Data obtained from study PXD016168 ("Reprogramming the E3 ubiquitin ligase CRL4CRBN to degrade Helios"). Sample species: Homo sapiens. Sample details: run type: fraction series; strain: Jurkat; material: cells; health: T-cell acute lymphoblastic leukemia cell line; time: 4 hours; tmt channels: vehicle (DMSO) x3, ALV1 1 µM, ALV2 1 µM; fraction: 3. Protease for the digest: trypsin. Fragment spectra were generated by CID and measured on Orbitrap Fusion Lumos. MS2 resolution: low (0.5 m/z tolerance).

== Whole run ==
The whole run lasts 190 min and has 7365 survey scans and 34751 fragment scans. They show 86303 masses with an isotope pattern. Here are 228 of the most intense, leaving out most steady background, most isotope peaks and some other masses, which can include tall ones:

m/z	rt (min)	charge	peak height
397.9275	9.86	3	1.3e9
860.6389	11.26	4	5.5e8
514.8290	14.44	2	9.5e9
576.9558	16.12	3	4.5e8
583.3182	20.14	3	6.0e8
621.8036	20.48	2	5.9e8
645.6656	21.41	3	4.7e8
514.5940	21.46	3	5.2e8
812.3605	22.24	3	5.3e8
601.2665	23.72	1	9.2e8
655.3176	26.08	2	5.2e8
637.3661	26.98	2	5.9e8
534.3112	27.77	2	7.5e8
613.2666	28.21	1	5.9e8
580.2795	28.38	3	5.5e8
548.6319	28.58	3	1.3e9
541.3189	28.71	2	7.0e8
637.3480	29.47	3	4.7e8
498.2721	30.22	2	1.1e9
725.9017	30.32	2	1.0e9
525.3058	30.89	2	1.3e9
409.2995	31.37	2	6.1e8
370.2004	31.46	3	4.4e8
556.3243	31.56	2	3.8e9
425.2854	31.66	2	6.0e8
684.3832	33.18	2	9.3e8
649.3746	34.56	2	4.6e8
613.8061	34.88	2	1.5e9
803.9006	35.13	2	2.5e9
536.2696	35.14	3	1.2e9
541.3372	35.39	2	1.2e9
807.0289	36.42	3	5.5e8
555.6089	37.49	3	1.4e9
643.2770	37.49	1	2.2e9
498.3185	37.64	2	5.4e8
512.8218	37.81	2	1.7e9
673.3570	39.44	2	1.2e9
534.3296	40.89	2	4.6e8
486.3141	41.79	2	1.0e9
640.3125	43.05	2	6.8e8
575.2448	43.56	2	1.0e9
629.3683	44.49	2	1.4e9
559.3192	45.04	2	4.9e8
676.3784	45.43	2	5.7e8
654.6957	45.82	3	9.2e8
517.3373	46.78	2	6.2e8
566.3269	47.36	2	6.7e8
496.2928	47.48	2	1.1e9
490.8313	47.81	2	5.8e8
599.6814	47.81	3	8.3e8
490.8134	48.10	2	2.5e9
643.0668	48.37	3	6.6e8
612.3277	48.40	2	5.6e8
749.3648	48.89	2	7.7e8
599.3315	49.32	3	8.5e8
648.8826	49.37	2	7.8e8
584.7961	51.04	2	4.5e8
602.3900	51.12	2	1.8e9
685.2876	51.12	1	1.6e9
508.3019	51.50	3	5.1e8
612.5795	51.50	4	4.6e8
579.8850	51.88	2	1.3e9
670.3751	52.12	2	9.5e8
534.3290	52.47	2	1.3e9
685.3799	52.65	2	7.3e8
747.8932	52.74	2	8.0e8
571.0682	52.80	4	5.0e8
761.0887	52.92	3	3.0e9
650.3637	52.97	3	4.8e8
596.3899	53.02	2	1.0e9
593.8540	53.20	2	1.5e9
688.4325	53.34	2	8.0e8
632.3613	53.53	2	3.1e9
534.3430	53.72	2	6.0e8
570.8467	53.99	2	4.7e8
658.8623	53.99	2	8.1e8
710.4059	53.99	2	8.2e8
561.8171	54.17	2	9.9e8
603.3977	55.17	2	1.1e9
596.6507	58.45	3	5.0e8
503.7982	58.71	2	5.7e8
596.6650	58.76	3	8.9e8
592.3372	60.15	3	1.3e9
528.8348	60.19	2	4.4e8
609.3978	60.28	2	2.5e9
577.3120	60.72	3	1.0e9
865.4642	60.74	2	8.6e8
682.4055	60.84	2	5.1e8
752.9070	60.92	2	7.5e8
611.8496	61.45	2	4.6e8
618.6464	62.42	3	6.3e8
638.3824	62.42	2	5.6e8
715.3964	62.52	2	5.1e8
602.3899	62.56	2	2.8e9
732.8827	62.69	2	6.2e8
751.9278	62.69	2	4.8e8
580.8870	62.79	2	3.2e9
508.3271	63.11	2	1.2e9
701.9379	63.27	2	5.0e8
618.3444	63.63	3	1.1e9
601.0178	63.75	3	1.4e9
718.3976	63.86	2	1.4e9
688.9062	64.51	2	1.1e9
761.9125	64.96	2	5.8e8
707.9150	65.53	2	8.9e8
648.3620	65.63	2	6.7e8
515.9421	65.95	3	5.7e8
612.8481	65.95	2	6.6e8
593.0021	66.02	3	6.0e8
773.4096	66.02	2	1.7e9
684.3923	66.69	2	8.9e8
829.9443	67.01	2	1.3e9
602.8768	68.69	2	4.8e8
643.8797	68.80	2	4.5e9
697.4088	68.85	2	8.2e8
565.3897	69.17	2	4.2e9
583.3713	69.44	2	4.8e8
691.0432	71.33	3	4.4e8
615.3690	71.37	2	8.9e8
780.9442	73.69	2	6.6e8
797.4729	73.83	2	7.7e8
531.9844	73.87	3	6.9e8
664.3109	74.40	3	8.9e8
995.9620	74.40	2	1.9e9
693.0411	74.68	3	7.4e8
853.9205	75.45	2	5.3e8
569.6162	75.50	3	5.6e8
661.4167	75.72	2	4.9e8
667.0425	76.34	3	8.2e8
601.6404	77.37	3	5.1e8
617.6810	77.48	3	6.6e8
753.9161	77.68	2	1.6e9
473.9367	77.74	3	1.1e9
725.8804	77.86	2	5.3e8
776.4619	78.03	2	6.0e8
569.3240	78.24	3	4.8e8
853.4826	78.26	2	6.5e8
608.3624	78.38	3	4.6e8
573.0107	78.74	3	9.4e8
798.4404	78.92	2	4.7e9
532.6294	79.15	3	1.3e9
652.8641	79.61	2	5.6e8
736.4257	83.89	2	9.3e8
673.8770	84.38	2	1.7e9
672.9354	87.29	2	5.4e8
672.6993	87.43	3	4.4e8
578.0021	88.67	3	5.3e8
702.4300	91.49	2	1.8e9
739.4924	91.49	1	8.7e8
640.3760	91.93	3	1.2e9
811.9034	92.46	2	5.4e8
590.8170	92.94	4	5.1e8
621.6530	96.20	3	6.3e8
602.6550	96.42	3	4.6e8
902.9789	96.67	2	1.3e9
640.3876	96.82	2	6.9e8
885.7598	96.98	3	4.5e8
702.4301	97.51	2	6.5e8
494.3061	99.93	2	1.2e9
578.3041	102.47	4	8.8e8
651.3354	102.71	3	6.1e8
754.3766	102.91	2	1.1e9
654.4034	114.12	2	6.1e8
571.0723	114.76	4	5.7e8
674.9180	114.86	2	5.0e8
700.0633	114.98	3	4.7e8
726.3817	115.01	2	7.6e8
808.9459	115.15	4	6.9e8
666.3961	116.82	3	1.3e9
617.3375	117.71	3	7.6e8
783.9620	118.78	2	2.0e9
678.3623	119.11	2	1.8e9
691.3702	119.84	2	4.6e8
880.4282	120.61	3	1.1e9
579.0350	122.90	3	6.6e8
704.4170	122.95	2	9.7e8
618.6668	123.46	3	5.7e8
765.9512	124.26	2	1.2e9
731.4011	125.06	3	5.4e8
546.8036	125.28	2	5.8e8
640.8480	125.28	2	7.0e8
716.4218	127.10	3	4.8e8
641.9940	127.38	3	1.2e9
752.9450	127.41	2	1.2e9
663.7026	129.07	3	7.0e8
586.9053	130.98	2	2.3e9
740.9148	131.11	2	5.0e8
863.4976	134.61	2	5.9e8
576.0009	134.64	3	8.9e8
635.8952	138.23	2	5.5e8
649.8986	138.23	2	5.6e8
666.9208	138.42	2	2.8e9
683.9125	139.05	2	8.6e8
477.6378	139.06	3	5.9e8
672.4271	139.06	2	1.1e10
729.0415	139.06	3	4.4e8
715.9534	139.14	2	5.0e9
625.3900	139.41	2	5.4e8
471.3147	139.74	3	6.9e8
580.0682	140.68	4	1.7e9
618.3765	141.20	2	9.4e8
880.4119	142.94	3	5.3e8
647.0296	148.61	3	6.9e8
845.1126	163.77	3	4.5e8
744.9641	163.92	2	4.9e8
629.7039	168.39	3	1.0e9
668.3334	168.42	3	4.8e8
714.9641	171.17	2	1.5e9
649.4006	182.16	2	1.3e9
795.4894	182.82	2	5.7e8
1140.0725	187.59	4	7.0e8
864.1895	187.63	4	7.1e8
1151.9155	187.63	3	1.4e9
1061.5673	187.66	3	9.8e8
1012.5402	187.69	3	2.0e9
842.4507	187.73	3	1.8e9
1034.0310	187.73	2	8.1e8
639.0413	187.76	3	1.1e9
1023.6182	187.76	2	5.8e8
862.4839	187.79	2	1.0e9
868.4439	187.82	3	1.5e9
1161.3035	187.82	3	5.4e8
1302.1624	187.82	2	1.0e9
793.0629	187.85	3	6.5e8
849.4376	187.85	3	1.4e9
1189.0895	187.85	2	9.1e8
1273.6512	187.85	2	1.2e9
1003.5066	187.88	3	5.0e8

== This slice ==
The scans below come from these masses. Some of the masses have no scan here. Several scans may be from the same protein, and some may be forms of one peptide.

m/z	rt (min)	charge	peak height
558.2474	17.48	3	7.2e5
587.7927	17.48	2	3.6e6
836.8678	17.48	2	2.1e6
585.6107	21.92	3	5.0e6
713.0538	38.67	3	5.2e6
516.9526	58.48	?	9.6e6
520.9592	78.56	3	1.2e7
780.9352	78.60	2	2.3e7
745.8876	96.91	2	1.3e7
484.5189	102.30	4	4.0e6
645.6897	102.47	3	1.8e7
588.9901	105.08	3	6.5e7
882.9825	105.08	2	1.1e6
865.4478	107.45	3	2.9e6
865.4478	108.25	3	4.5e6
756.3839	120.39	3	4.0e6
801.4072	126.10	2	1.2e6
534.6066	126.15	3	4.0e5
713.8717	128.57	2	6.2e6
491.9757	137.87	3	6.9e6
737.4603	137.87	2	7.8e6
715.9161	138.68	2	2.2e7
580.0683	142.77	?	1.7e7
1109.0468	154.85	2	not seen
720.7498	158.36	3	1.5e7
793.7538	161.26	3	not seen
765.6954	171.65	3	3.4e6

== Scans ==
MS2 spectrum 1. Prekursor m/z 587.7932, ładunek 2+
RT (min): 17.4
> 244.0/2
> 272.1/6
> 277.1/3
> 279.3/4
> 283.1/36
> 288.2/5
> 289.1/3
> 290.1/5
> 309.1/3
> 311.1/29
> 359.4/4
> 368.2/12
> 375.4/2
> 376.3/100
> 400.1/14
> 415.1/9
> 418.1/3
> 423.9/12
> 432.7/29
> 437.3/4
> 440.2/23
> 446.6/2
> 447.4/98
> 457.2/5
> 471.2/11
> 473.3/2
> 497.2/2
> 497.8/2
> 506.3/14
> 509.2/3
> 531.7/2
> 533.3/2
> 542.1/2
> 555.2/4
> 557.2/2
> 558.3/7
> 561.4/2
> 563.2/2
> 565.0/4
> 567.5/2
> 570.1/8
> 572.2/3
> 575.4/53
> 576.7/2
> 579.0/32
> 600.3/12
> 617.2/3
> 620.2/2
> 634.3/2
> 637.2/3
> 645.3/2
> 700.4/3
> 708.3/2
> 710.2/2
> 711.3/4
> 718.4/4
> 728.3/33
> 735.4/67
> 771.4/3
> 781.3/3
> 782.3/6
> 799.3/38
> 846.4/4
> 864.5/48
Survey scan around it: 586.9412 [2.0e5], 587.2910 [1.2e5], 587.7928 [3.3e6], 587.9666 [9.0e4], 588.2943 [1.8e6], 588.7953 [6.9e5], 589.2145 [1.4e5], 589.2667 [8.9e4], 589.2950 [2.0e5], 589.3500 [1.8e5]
Marked peaks: 376.3 [y1], 447.4 [y2], 735.4 [y4], 575.4 [y3], 864.5 [y5], 799.3 [b6], 283.1 [a2], 728.3 [b5], 579.0 [p-H2O++], 311.1 [b2], 432.7 [y5++], 440.2 [b3], 506.3 [y6++], 368.2 [y4++], 600.3 [b4], 423.9 [y5-H2O++], 558.3 [y3-NH3], 782.3 [b6-NH3], 846.4 [y5-H2O], 711.3 [b5-NH3], 718.4 [y4-NH3], 781.3 [b6-H2O], 771.4 [a6], 710.2 [b5-H2O]
Putative peptide: YFEC(cam)QAK(tmt)
ID confidence: 0.99
From: Tubulin-folding cofactor B (TBCB, Q99426)

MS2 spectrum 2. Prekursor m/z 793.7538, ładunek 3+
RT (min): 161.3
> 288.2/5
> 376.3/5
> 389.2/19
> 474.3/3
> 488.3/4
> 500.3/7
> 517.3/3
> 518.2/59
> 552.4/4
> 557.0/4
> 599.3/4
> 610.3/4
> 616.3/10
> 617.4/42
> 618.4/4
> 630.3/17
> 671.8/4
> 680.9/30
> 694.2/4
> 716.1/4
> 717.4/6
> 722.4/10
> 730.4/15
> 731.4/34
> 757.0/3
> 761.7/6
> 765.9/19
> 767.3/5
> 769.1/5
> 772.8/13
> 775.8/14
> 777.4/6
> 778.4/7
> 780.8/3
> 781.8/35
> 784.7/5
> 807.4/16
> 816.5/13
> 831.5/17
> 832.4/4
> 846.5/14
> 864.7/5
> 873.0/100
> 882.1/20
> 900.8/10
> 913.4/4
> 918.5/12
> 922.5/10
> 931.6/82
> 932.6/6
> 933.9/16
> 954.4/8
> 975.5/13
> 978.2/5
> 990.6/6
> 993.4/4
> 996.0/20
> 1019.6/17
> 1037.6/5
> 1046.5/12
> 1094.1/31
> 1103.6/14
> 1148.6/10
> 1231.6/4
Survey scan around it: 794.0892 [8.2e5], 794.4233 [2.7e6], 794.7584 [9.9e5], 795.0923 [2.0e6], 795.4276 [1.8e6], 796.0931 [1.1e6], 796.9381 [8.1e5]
Marked peaks: 873.0 [b14-H2O++], 931.6 [b15++], 518.2 [y4], 617.4 [y5], 731.4 [b11++], 1094.1 [b18-H2O++], 680.9 [b10++], 996.0 [b16++], 882.1 [b14++], 389.2 [y3], 765.9 [b12-H2O++], 831.5 [y7], 1019.6 [y9], 730.4 [y6], 1103.6 [b8], 846.5 [b6], 816.5 [b13-H2O++], 975.5 [b7], 918.5 [y8], 1046.5 [b17++], 922.5 [b15-H2O++], 1148.6 [y10], 616.3 [b9++], 722.4 [b11-H2O++], 717.4 [b5], 288.2 [y2], 767.3 [y13++], 1037.6 [b17-H2O++], 376.3 [a2], 618.4 [y5 M+1], 832.4 [y7 M+1], 671.8 [b10-H2O++], 1231.6 [b9], 599.3 [y5-H2O], 517.3 [b3]
Putative peptide: (tmt)-SSLLSEEQQETSTLVETIR
ID confidence: 0.99
From: DENN domain-containing protein 4C (DENND4C, Q5VZ89)

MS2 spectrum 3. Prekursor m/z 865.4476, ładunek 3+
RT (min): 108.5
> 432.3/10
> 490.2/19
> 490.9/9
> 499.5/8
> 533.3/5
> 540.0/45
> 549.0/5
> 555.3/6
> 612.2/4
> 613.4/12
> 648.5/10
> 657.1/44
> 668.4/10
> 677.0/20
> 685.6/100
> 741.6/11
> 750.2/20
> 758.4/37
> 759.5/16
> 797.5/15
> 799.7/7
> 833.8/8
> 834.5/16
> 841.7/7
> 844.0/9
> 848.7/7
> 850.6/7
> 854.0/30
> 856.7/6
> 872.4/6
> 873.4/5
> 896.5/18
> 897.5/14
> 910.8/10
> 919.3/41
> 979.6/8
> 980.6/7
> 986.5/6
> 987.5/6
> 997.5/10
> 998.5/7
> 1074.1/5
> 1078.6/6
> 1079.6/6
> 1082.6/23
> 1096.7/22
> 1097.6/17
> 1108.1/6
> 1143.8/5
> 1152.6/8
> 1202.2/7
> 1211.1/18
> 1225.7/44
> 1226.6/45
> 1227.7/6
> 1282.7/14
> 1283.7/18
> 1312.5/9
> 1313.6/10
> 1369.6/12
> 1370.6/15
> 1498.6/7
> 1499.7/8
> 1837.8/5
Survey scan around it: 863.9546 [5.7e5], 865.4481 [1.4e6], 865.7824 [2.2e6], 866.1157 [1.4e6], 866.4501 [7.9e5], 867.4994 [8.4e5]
Marked peaks: 685.6 [y13++], 1225.7 [b9], 657.1 [y12++], 919.3 [b15++], 758.4 [y7], 1096.7 [b8], 750.2 [y14++], 1211.1 [b21++], 896.5 [b6], 1097.6 [b8 M+1], 759.5 [y7 M+1], 797.5 [b5], 1282.7 [b10], 1369.6 [y13], 613.4 [b9++], 997.5 [b7], 432.3 [y4], 668.4 [b4], 1312.5 [y12], 979.6 [b7-H2O], 1499.7 [y14 M+1], 998.5 [b7 M+1], 1498.6 [y14], 799.7 [y15++], 1078.6 [b8-H2O], 555.3 [b3], 533.3 [y5]
Putative peptide: (tmt)-VPEIEVTVEGPNNNN(deam)PQTSAVR
ID confidence: 0.30
Close rivals: (tmt)-VPEIEVTVEGPN(deam)NNNPQTSAVR 0.30; (tmt)-VPEIEVTVEGPNN(deam)NNPQTSAVR 0.20; (tmt)-VPEIEVTVEGPNNN(deam)NPQTSAVR 0.15
The doubt is over which residue is modified.
From: General transcription factor II-I (GTF2I, P78347)

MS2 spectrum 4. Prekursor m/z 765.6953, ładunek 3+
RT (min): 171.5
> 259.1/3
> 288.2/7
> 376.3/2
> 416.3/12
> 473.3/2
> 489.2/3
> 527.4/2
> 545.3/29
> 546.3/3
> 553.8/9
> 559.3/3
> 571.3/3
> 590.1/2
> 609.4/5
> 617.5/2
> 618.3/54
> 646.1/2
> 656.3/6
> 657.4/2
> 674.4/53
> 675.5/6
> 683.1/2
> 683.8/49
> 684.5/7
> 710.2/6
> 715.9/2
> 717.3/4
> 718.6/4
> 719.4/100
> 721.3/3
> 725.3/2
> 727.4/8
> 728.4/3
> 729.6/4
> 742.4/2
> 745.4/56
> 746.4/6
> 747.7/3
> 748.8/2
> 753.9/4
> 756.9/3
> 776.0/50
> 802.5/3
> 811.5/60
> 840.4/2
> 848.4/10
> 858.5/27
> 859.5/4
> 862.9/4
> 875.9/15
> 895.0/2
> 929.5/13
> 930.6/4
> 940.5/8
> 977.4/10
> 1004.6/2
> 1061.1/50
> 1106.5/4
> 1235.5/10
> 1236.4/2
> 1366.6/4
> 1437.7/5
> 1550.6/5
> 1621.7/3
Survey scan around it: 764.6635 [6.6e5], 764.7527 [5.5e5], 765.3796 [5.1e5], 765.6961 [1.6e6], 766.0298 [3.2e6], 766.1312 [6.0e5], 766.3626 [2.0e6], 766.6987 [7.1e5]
Marked peaks: 719.4 [b11++], 811.5 [b13++], 745.4 [y6], 618.3 [b9++], 674.4 [y5], 776.0 [b12++], 1061.1 [b17++], 683.8 [b10++], 545.3 [y4], 858.5 [y7], 875.9 [b14++], 929.5 [y8], 416.3 [y3], 1235.5 [b9], 848.4 [b6], 977.4 [b7], 553.8 [b8++], 940.5 [b15++], 727.4 [y6-H2O], 288.2 [y2], 746.4 [y6 M+1], 675.5 [y5 M+1], 656.3 [y5-H2O], 1437.7 [b11], 609.4 [b9-H2O++], 1550.6 [b12], 717.3 [b5], 1366.6 [b10], 930.6 [y8 M+1], 1106.5 [b8], 859.5 [y7 M+1], 546.3 [y4 M+1], 802.5 [b13-H2O++], 559.3 [b3], 1621.7 [b13], 840.4 [y7-H2O], 657.4 [y5-H2O M+1], 1004.6 [b16++], 1236.4 [b9 M+1]
Putative peptide: (tmt)-EEASAMEEEMALAEEQLR
ID confidence: 0.99
From: Pre-mRNA-splicing factor ATP-dependent RNA helicase PRP16 (DHX38, Q92620)

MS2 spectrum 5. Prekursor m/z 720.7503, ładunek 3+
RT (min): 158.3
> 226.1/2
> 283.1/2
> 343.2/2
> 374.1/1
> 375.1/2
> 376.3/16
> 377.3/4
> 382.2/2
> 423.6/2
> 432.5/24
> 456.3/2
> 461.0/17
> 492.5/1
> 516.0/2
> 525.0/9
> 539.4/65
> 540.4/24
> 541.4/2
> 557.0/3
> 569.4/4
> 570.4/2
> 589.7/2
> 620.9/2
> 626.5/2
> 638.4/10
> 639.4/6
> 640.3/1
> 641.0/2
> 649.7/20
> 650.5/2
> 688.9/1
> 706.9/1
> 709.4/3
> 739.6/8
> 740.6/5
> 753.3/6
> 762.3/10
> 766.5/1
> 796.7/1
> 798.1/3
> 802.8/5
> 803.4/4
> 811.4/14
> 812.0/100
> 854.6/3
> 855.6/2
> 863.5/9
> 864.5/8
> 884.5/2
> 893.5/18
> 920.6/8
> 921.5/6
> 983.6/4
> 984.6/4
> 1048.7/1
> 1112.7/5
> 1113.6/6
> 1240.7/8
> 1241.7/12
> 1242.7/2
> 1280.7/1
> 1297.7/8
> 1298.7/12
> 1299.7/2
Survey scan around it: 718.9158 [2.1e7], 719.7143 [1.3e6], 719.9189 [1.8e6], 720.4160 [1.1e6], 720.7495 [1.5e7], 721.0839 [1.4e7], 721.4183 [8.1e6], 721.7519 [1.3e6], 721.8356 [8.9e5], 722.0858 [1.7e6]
Marked peaks: 539.4 [y2], 432.5 [y5++], 540.4 [y2 M+1], 649.7 [b10++], 461.0 [y6++], 376.3 [y1], 811.4 [b13++], 638.4 [y3], 762.3 [b12++], 525.0 [y7++], 863.5 [y5], 739.6 [b5], 1240.7 [b9], 920.6 [y6], 1297.7 [b10], 1112.7 [b8], 740.6 [b5 M+1], 569.4 [b3], 377.3 [y1 M+1], 983.6 [b7], 557.0 [b8++], 854.6 [b6], 570.4 [b3 M+1]
Putative peptide: (tmt)-ILIGIDEEQGPQVYK(tmt)
ID confidence: 0.99
From: Proteasome subunit alpha type-6 (PSMA6, P60900)

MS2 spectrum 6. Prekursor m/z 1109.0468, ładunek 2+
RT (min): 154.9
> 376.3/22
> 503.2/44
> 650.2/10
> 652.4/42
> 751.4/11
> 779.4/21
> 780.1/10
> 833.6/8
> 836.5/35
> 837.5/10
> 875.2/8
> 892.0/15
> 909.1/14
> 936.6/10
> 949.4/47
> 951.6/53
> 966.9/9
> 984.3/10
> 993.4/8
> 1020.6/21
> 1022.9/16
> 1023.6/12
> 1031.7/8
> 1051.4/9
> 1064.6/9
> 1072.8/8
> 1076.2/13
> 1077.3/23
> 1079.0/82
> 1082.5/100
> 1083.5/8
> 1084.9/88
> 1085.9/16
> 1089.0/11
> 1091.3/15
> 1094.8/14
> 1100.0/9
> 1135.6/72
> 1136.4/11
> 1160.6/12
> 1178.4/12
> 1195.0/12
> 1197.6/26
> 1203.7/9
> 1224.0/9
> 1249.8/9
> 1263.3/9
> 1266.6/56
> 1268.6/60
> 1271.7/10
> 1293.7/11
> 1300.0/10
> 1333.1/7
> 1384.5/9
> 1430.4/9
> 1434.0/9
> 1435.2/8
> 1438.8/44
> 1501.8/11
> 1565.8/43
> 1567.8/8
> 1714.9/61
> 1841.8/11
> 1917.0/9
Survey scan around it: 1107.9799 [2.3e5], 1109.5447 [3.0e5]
Marked peaks: 1082.5 [y7], 1135.6 [b9], 1714.9 [y13], 1268.6 [y9], 1266.6 [b10], 951.6 [y6], 949.4 [b7], 503.2 [b3], 1438.8 [y11], 1565.8 [b13], 652.4 [y3], 836.5 [b6], 1197.6 [y8], 376.3 [y1], 1020.6 [b8], 779.4 [b5], 751.4 [a5], 1136.4 [b9 M+1], 1841.8 [b15], 837.5 [b6 M+1], 650.2 [b4], 1100.0 [p-H2O++], 1064.6 [y7-H2O], 1917.0 [y15], 1567.8 [y12], 1083.5 [y7 M+1]
Putative peptide: (tmt)-ASDFEGIADMPSDFEK(tmt)
ID confidence: 0.99
From: 5'-3' exoribonuclease 2 (XRN2, Q9H0D6)

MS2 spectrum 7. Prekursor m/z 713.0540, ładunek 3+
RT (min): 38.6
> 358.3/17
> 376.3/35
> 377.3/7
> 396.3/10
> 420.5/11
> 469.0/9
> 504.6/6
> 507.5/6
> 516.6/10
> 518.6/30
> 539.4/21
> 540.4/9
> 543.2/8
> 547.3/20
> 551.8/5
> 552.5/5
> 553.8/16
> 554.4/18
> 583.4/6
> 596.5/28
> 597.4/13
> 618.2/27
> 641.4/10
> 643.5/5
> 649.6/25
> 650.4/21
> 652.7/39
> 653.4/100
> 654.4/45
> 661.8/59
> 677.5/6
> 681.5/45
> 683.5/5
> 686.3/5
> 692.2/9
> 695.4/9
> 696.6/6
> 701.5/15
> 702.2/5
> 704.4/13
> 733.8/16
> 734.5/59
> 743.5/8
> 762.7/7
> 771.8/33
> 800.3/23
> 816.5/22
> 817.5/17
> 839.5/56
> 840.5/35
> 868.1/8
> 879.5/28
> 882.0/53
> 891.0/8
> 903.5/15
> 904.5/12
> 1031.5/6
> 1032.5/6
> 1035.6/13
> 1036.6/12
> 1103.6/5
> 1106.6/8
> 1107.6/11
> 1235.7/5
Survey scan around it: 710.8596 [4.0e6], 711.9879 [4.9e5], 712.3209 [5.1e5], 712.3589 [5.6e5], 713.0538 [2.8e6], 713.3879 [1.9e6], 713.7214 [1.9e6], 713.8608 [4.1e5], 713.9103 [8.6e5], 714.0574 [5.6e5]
Marked peaks: 653.4 [y4], 661.8 [b10++], 839.5 [b5], 654.4 [y4 M+1], 652.7 [b10-H2O++], 376.3 [y1], 840.5 [b5 M+1], 771.8 [b12++], 518.6 [b7++], 596.5 [y3], 618.2 [b9++], 800.3 [b13++], 816.5 [y5], 539.4 [y2], 358.3 [b1], 553.8 [b8++], 903.5 [y6], 1035.6 [b7], 597.4 [y3 M+1], 516.6 [y7++], 540.4 [y2 M+1], 1106.6 [b8], 377.3 [y1 M+1], 583.4 [b3], 507.5 [y7-H2O++], 1031.5 [y7], 551.8 [y8++], 683.5 [a4]
Putative peptide: (tmt)-QPQQQPVAQSYGGYK(tmt)
ID confidence: 0.99
From: LIM and SH3 domain protein 1 (LASP1, Q14847)

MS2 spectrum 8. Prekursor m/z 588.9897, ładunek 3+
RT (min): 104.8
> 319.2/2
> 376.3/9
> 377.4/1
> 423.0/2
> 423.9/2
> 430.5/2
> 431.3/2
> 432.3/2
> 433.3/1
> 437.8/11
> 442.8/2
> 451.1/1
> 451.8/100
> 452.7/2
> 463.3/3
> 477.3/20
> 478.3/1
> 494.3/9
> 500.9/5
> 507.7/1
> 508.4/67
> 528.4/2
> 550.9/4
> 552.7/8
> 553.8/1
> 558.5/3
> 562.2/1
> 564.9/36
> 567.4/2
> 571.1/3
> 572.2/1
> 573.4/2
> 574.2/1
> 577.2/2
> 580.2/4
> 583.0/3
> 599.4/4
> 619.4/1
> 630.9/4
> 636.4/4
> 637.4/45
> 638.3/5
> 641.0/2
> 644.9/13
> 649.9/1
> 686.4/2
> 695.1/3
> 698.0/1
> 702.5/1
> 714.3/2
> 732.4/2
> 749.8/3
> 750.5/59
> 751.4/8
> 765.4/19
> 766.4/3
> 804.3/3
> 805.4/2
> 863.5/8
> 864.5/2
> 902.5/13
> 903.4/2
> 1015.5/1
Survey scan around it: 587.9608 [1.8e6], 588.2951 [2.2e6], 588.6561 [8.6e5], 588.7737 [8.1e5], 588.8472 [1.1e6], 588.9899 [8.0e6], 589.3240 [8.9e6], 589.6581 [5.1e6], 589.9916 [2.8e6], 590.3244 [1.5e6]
Marked peaks: 451.8 [b5++], 508.4 [b6++], 750.5 [y4], 637.4 [y3], 564.9 [b7++], 477.3 [y2], 765.4 [b4], 902.5 [b5], 644.9 [b8++], 376.3 [y1], 863.5 [y5], 751.4 [y4 M+1], 638.3 [y3 M+1], 500.9 [y6++], 636.4 [b3], 766.4 [b4 M+1], 432.3 [y5++], 903.4 [b5 M+1], 864.5 [y5 M+1], 377.4 [y1 M+1], 478.3 [y2 M+1]
Putative peptide: (tmt)-C(cam)FVEHILC(cam)TK(tmt)
ID confidence: 0.99
From: Nuclear pore complex protein Nup88 (NUP88, Q99567)

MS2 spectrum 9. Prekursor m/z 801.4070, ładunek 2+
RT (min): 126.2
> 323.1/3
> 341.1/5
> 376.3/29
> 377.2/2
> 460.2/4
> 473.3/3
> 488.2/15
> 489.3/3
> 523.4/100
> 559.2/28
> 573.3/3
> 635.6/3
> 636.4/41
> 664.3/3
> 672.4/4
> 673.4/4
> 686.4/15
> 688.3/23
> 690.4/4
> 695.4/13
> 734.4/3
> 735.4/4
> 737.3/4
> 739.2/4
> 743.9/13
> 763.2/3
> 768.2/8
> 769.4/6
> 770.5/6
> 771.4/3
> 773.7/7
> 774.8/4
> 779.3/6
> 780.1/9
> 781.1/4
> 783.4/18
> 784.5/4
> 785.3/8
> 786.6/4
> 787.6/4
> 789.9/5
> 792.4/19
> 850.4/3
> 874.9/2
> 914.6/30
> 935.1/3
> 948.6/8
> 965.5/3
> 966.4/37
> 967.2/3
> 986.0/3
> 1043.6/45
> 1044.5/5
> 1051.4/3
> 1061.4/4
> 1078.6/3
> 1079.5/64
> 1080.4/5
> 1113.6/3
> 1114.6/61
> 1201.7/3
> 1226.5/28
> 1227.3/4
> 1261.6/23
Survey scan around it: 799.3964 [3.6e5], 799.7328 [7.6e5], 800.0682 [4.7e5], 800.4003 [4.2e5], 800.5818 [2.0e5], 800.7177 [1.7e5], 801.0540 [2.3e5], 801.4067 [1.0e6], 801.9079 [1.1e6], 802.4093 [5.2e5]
Marked peaks: 523.4 [y2], 1079.5 [b9], 1114.6 [y7], 1043.6 [y6], 636.4 [y3], 966.4 [b8], 914.6 [y5], 376.3 [y1], 1226.5 [b10], 559.2 [b5], 1261.6 [y8], 688.3 [b6], 792.4 [p-H2O++], 686.4 [y9-H2O++], 488.2 [b4], 743.9 [y10++], 695.4 [y9++], 785.3 [b7-H2O], 341.1 [b3], 1044.5 [y6 M+1], 1080.4 [b9 M+1], 460.2 [a4], 1061.4 [b9-H2O], 1227.3 [b10 M+1], 1051.4 [a9], 967.2 [b8 M+1], 323.1 [b3-H2O], 489.3 [b4 M+1], 377.2 [y1 M+1]
Putative peptide: DPQFAEDYIFK(tmt)
ID confidence: 0.99
From: 5'-3' exoribonuclease 2 (XRN2, Q9H0D6)

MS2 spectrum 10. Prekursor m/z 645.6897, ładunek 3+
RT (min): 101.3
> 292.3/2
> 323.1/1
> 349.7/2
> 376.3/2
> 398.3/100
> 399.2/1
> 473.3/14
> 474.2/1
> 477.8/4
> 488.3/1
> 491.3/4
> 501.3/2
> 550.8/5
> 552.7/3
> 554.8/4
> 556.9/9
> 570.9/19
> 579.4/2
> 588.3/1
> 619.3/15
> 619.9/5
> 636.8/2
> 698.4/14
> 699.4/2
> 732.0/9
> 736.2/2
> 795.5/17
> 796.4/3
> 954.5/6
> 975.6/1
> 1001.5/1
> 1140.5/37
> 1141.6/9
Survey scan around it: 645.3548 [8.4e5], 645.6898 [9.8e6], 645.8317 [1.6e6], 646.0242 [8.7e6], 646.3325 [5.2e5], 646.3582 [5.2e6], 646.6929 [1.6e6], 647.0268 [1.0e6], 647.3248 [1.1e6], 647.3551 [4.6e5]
Marked peaks: 398.3 [y5++], 1140.5 [b7], 570.9 [b7++], 795.5 [y5], 619.3 [b8++], 698.4 [y4], 473.3 [y2], 732.0 [b10++], 1141.6 [b7 M+1], 954.5 [b6], 491.3 [y6++], 477.8 [b6++], 796.4 [y5 M+1], 349.7 [y4++], 376.3 [y1], 699.4 [y4 M+1], 474.2 [y2 M+1]
Putative peptide: (tmt)-HVPEDFWPPQPK(tmt)
ID confidence: 0.90
From: Protein flightless-1 homolog (FLII, Q13045)

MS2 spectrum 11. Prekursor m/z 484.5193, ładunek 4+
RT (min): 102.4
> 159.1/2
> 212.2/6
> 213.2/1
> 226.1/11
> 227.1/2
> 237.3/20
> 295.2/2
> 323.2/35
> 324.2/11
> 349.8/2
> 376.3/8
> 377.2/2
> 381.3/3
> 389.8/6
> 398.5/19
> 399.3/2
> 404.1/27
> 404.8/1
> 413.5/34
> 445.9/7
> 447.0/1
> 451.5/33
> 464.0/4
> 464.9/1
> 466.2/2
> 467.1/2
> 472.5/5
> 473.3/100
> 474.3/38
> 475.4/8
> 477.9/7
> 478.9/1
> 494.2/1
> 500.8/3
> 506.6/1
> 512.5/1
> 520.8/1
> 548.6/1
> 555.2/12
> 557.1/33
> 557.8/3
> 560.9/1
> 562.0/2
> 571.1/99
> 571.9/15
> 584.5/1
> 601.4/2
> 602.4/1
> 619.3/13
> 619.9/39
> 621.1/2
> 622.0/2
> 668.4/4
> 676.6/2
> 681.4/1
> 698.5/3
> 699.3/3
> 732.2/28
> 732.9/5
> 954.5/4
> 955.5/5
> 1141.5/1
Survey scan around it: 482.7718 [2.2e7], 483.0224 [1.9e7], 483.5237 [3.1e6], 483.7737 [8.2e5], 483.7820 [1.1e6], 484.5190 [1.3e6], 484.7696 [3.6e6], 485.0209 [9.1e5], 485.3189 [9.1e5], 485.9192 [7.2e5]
The same neutral mass as scan 10, in a different charge state. Recurring here: that scan's b7++, b8++, b10++, y1, y2, y4, y4++ and y5++.
Marked peaks: 473.3 [y2], 571.1 [b7++], 474.3 [y2 M+1], 732.2 [b10++], 404.1 [b5++], 237.3 [y2++], 398.5 [y5++], 619.3 [b8++], 376.3 [y1], 477.9 [b6++], 954.5 [b6], 698.5 [y4], 159.1 [Imm-W], 562.0 [b7-H2O++], 349.8 [y4++], 377.2 [y1 M+1]
Putative peptide: (tmt)-HVPEDFWPPQPK(tmt)
ID confidence: 0.99
From: Protein flightless-1 homolog (FLII, Q13045)

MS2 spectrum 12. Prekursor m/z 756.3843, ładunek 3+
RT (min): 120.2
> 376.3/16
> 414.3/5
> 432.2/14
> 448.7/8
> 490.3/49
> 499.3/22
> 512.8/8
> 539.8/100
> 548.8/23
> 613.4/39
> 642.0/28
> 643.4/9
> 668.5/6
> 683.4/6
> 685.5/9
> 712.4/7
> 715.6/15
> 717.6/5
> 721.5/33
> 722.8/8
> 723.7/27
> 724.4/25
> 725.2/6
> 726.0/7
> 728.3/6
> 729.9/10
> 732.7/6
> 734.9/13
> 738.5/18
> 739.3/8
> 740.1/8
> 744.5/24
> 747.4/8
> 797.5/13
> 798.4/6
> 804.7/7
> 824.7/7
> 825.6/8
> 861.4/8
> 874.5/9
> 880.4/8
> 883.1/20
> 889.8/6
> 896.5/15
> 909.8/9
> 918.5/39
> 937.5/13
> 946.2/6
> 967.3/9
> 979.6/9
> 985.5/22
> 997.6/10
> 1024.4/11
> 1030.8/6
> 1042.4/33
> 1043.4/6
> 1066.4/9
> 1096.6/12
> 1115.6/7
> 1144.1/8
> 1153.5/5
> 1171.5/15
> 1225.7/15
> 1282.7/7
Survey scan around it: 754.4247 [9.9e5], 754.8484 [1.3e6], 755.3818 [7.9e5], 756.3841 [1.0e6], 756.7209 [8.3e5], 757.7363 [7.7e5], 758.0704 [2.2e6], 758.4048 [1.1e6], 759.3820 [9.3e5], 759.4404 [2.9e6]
Marked peaks: 613.4 [b9++], 918.5 [b15++], 1042.4 [y10], 642.0 [b10++], 548.8 [b8++], 985.5 [y9], 738.5 [b12-H2O++], 1225.7 [b9], 896.5 [b6], 1171.5 [y11], 432.2 [y4], 797.5 [b5], 1096.6 [b8], 1024.4 [y10-H2O], 997.6 [b7], 967.3 [b16++], 979.6 [b7-H2O], 861.4 [b14++], 747.4 [b12++], 512.8 [y10-H2O++], 1282.7 [b10], 1043.4 [y10 M+1], 668.5 [b4], 798.4 [b5 M+1], 1153.5 [y11-H2O]
Putative peptide: (tmt)-VPEIEVTVEGPNNNNPQTS
ID confidence: 0.90
From: General transcription factor II-I (GTF2I, P78347)

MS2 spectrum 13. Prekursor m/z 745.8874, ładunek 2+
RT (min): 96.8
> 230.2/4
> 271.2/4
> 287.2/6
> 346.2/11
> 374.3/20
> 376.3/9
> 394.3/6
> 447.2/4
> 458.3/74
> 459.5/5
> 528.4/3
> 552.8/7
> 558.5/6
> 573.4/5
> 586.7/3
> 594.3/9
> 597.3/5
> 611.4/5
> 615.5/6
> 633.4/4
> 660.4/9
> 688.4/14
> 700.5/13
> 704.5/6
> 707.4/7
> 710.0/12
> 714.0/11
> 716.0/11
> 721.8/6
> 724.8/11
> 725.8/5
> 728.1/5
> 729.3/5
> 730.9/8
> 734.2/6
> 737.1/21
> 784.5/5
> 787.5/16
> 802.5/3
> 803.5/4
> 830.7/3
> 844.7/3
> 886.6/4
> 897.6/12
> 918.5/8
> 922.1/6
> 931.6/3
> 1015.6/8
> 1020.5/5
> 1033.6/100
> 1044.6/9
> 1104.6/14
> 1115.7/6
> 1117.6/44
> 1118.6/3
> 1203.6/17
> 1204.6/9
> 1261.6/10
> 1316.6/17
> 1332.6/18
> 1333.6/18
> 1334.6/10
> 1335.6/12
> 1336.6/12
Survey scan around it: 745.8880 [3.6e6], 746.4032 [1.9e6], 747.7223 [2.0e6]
Marked peaks: 1033.6 [b8], 458.3 [y4], 1117.6 [y10], 737.1 [p-H2O++], 374.3 [b2], 1316.6 [b11], 1203.6 [b10], 787.5 [b6], 688.4 [b5], 1104.6 [b9], 346.2 [a2], 660.4 [a5], 1015.6 [b8-H2O], 918.5 [b7], 704.5 [y6], 287.2 [b1], 459.5 [y4 M+1], 1020.5 [y9], 573.4 [y5], 803.5 [y7], 271.2 [y2-NH3], 1118.6 [y10 M+1], 528.4 [b4]
Putative peptide: (tmt)-GSPGC(cam)VMDAVLR
ID confidence: 0.99
From: Ankyrin repeat and SOCS box protein 1 (ASB1, Q9Y576)

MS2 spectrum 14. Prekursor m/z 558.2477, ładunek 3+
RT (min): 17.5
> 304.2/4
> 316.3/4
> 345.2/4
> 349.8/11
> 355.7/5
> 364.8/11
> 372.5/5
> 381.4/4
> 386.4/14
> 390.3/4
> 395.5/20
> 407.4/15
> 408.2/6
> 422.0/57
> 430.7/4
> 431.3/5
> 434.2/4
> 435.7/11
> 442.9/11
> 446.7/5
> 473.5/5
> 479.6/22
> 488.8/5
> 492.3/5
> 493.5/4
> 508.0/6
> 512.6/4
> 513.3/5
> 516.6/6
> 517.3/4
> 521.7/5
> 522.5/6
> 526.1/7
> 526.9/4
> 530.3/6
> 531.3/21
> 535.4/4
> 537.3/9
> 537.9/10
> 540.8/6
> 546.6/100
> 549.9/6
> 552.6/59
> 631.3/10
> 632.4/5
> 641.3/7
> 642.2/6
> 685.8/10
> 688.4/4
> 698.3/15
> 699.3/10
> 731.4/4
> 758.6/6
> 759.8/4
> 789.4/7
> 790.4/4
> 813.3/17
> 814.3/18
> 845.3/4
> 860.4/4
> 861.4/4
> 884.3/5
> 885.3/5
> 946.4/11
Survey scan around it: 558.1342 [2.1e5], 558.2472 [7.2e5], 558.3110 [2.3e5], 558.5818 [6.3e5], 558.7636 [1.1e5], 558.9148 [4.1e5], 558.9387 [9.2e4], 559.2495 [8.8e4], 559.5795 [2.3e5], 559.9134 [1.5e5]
Marked peaks: 552.6 [p-H2O+++], 422.0 [b6-H2O++], 395.5 [b5++], 813.3 [y7], 407.4 [y7++], 698.3 [y6], 349.8 [y6++], 442.9 [y8++], 631.3 [b3], 641.3 [y5], 789.4 [b5], 521.7 [y10++], 884.3 [y8], 632.4 [b3 M+1], 860.4 [b6], 790.4 [b5 M+1], 688.4 [b4]
Putative peptide: (tmt)-SWQGTADGGM(ox)M(ox)DR
ID confidence: 0.99
From: Scaffold attachment factor B1 (SAFB, Q15424)

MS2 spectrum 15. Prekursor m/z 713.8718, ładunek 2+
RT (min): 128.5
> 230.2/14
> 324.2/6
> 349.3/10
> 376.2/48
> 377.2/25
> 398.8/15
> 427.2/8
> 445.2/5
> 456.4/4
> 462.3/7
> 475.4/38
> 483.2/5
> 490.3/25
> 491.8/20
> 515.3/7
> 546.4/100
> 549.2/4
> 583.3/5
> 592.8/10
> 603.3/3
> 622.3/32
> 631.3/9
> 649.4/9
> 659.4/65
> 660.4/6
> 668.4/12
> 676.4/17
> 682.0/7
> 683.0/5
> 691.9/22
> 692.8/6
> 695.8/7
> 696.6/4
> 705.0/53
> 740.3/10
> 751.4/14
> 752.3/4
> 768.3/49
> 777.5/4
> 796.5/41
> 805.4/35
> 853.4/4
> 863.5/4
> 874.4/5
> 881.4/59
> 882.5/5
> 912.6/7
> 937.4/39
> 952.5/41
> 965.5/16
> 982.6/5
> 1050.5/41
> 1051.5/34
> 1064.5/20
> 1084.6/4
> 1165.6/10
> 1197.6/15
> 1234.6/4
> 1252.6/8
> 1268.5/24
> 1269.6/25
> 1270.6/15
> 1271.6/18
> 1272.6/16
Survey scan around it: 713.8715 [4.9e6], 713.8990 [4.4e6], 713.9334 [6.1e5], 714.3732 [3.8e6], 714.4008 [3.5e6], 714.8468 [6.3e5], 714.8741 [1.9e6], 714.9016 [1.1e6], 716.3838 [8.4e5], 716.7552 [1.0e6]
Marked peaks: 705.0 [p-H2O++], 376.2 [y6++], 1050.5 [y8], 937.4 [y7], 805.4 [b4], 1051.5 [y8 M+1], 622.3 [y5], 490.3 [b2], 377.2 [b1], 1064.5 [b6], 676.4 [b3], 965.5 [b5], 751.4 [y6], 1165.6 [b7], 349.3 [a1], 1252.6 [b8], 445.2 [y4-NH3], 777.5 [a4], 1234.6 [b8-H2O], 752.3 [y6 M+1]
Putative peptide: (tmt)-FLWEC(cam)VTSR
ID confidence: 0.99
From: DNA repair and recombination protein RAD54-like (RAD54L, Q92698)

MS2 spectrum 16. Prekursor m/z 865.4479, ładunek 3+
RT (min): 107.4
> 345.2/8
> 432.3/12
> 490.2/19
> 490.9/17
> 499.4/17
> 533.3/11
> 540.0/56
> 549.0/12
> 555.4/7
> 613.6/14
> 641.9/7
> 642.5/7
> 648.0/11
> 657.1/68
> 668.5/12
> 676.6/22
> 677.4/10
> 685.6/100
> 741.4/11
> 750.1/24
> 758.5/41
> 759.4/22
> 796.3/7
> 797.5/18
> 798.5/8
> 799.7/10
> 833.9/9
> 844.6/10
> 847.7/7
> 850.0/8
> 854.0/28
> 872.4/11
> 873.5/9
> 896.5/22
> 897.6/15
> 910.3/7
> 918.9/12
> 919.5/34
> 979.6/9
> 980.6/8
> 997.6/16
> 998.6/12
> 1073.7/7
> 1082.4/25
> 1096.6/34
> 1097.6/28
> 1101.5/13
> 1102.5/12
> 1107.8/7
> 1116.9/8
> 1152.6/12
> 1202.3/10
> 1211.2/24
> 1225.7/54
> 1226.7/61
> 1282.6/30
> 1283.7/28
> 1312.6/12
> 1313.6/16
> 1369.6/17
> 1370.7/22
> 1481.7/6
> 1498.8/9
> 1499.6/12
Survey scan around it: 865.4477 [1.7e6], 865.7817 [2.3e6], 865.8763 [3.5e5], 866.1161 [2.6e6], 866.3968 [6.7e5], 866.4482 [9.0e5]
Marked peaks: 685.6 [y13++], 657.1 [y12++], 1225.7 [b9], 758.5 [y7], 1096.6 [b8], 1282.6 [b10], 1283.7 [b10 M+1], 1097.6 [b8 M+1], 1082.4 [b18++], 750.1 [y14++], 896.5 [b6], 759.4 [y7 M+1], 797.5 [b5], 499.4 [b7++], 1369.6 [y13], 997.6 [b7], 897.6 [b6 M+1], 1101.5 [y10], 549.0 [b8++], 668.5 [b4], 918.9 [b15++], 432.3 [y4], 998.6 [b7 M+1], 1312.6 [y12], 533.3 [y5], 648.0 [y12-H2O++], 799.7 [y15++], 979.6 [b7-H2O], 873.5 [y8], 1498.8 [y14], 850.0 [y16++], 345.2 [y3], 798.5 [b5 M+1], 555.4 [b3], 641.9 [b10++], 1481.7 [y14-NH3]
Putative peptide: (tmt)-VPEIEVTVEGPNNNN(deam)PQTSAVR
ID confidence: 0.45
Close rivals: (tmt)-VPEIEVTVEGPNNN(deam)NPQTSAVR 0.25; (tmt)-VPEIEVTVEGPNN(deam)NNPQTSAVR 0.25
The doubt is over which residue is modified.
From: General transcription factor II-I (GTF2I, P78347)

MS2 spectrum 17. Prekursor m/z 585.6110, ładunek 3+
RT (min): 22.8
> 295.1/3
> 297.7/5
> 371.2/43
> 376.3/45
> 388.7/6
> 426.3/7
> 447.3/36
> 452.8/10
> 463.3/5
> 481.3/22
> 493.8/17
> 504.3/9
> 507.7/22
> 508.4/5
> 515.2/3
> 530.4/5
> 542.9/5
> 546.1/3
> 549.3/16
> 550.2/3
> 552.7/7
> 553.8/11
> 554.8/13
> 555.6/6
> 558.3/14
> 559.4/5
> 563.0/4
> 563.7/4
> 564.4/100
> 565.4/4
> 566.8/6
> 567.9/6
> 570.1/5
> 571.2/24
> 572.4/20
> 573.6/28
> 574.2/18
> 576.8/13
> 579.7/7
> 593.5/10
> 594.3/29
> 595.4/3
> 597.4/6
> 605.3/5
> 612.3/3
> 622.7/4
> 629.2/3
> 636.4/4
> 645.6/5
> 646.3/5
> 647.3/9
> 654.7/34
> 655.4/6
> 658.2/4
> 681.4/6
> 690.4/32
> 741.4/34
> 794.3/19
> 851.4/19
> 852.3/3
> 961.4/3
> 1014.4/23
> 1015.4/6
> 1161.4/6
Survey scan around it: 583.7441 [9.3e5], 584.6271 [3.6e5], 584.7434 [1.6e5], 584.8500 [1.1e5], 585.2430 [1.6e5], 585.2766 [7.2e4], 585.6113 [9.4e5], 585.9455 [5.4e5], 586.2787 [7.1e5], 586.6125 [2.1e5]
Marked peaks: no ion series assigned
Putative peptide: unidentified

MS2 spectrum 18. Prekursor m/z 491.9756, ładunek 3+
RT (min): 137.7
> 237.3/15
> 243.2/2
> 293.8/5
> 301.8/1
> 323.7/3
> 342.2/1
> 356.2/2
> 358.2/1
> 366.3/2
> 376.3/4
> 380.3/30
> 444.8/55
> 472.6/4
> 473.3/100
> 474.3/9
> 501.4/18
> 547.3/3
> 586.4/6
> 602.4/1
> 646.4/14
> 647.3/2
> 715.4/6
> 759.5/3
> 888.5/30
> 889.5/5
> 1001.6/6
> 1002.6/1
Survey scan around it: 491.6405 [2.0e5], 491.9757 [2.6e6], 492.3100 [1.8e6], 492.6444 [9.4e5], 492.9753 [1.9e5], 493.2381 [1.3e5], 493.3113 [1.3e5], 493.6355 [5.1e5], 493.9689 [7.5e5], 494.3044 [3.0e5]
Marked peaks: 473.3 [y2], 444.8 [b6++], 380.3 [b5++], 888.5 [b6], 501.4 [b7++], 237.3 [y2++], 646.4 [b4], 474.3 [y2 M+1], 1001.6 [b7], 586.4 [y3], 715.4 [y4], 293.8 [y3++], 889.5 [b6 M+1], 376.3 [y1], 759.5 [b5], 323.7 [b4++], 547.3 [b3], 647.3 [b4 M+1], 1002.6 [b7 M+1]
Putative peptide: (tmt)-GLM(ox)VLELPK(tmt)
ID confidence: 0.99
From: Nuclear pore complex protein Nup88 (NUP88, Q99567)

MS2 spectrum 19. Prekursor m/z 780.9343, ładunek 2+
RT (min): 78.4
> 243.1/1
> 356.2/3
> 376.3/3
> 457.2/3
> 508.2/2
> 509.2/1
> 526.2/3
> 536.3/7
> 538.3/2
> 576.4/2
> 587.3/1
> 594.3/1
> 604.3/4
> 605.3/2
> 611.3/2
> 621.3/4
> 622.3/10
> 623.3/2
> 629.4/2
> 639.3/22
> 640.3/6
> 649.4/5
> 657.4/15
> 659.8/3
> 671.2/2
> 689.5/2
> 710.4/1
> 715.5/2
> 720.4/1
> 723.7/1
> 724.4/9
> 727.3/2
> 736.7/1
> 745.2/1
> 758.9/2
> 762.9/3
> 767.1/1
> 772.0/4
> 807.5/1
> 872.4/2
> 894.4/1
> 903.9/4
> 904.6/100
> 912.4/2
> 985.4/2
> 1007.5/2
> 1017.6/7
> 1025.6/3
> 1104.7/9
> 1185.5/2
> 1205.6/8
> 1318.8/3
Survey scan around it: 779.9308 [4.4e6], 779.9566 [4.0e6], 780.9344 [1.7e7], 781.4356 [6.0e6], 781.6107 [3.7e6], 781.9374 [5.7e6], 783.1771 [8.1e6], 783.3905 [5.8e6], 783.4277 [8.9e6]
Marked peaks: 904.6 [y6], 639.3 [b6-H2O], 657.4 [b6], 1104.7 [y8], 724.4 [y11++], 1205.6 [y9], 1017.6 [y7], 536.3 [y2], 649.4 [y3], 772.0 [p-H2O++], 659.8 [y10++], 457.2 [b4], 526.2 [b5-H2O], 1025.6 [b10], 376.3 [y1], 356.2 [b3], 1318.8 [y10], 1185.5 [b11], 629.4 [a6], 720.4 [y4], 807.5 [y5], 894.4 [b9-H2O]
Putative peptide: NQLTSLPSAIC(cam)K(tmt)
ID confidence: 0.99
From: Protein flightless-1 homolog (FLII, Q13045)

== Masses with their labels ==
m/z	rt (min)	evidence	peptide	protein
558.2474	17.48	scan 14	(tmt)-SWQGTADGGM(ox)M(ox)DR	SAFB
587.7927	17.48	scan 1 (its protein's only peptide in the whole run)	YFEC(cam)QAK(tmt)	TBCB (rests on one peptide)
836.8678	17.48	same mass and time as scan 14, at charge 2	(tmt)-SWQGTADGGM(ox)M(ox)DR	SAFB
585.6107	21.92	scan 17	no label	-
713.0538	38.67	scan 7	(tmt)-QPQQQPVAQSYGGYK(tmt)	LASP1
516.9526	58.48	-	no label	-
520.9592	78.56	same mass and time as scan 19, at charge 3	NQLTSLPSAIC(cam)K(tmt)	FLII
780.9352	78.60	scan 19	NQLTSLPSAIC(cam)K(tmt)	FLII
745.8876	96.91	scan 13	(tmt)-GSPGC(cam)VMDAVLR	ASB1
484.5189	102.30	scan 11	(tmt)-HVPEDFWPPQPK(tmt)	FLII
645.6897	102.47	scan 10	(tmt)-HVPEDFWPPQPK(tmt)	FLII
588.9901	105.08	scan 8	(tmt)-C(cam)FVEHILC(cam)TK(tmt)	NUP88
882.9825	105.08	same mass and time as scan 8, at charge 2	(tmt)-C(cam)FVEHILC(cam)TK(tmt)	NUP88
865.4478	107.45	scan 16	(tmt)-VPEIEVTVEGPNNNN(deam)PQTSAVR (site uncertain)	GTF2I
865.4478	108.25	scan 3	(tmt)-VPEIEVTVEGPNNNN(deam)PQTSAVR (site uncertain)	GTF2I
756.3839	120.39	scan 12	(tmt)-VPEIEVTVEGPNNNNPQTS	GTF2I
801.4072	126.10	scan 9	DPQFAEDYIFK(tmt)	XRN2
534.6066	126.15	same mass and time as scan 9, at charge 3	DPQFAEDYIFK(tmt)	XRN2
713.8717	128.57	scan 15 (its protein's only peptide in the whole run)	(tmt)-FLWEC(cam)VTSR	RAD54L (rests on one peptide)
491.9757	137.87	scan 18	(tmt)-GLM(ox)VLELPK(tmt)	NUP88
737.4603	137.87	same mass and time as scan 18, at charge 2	(tmt)-GLM(ox)VLELPK(tmt)	NUP88
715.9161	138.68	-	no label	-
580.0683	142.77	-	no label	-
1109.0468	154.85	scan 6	(tmt)-ASDFEGIADMPSDFEK(tmt)	XRN2
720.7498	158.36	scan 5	(tmt)-ILIGIDEEQGPQVYK(tmt)	PSMA6
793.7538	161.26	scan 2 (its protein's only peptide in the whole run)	(tmt)-SSLLSEEQQETSTLVETIR	DENND4C (rests on one peptide)
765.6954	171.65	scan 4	(tmt)-EEASAMEEEMALAEEQLR	DHX38

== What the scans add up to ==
- Scans 3, 12 and 16: 2 peptides of General transcription factor II-I (GTF2I, P78347). These scans cover residues 681-702 of its 998 residues.
- Scans 6 and 9: 2 peptides of 5'-3' exoribonuclease 2 (XRN2, Q9H0D6). These scans cover residues 572-587 and 757-767 of its 950 residues.
- Scans 8 and 18: 2 peptides of Nuclear pore complex protein Nup88 (NUP88, Q99567). These scans cover residues 130-138 and 447-456 of its 741 residues.
- Scans 10, 11 and 19: 2 peptides of Protein flightless-1 homolog (FLII, Q13045). These scans cover residues 279-290 and 716-727 of its 1269 residues.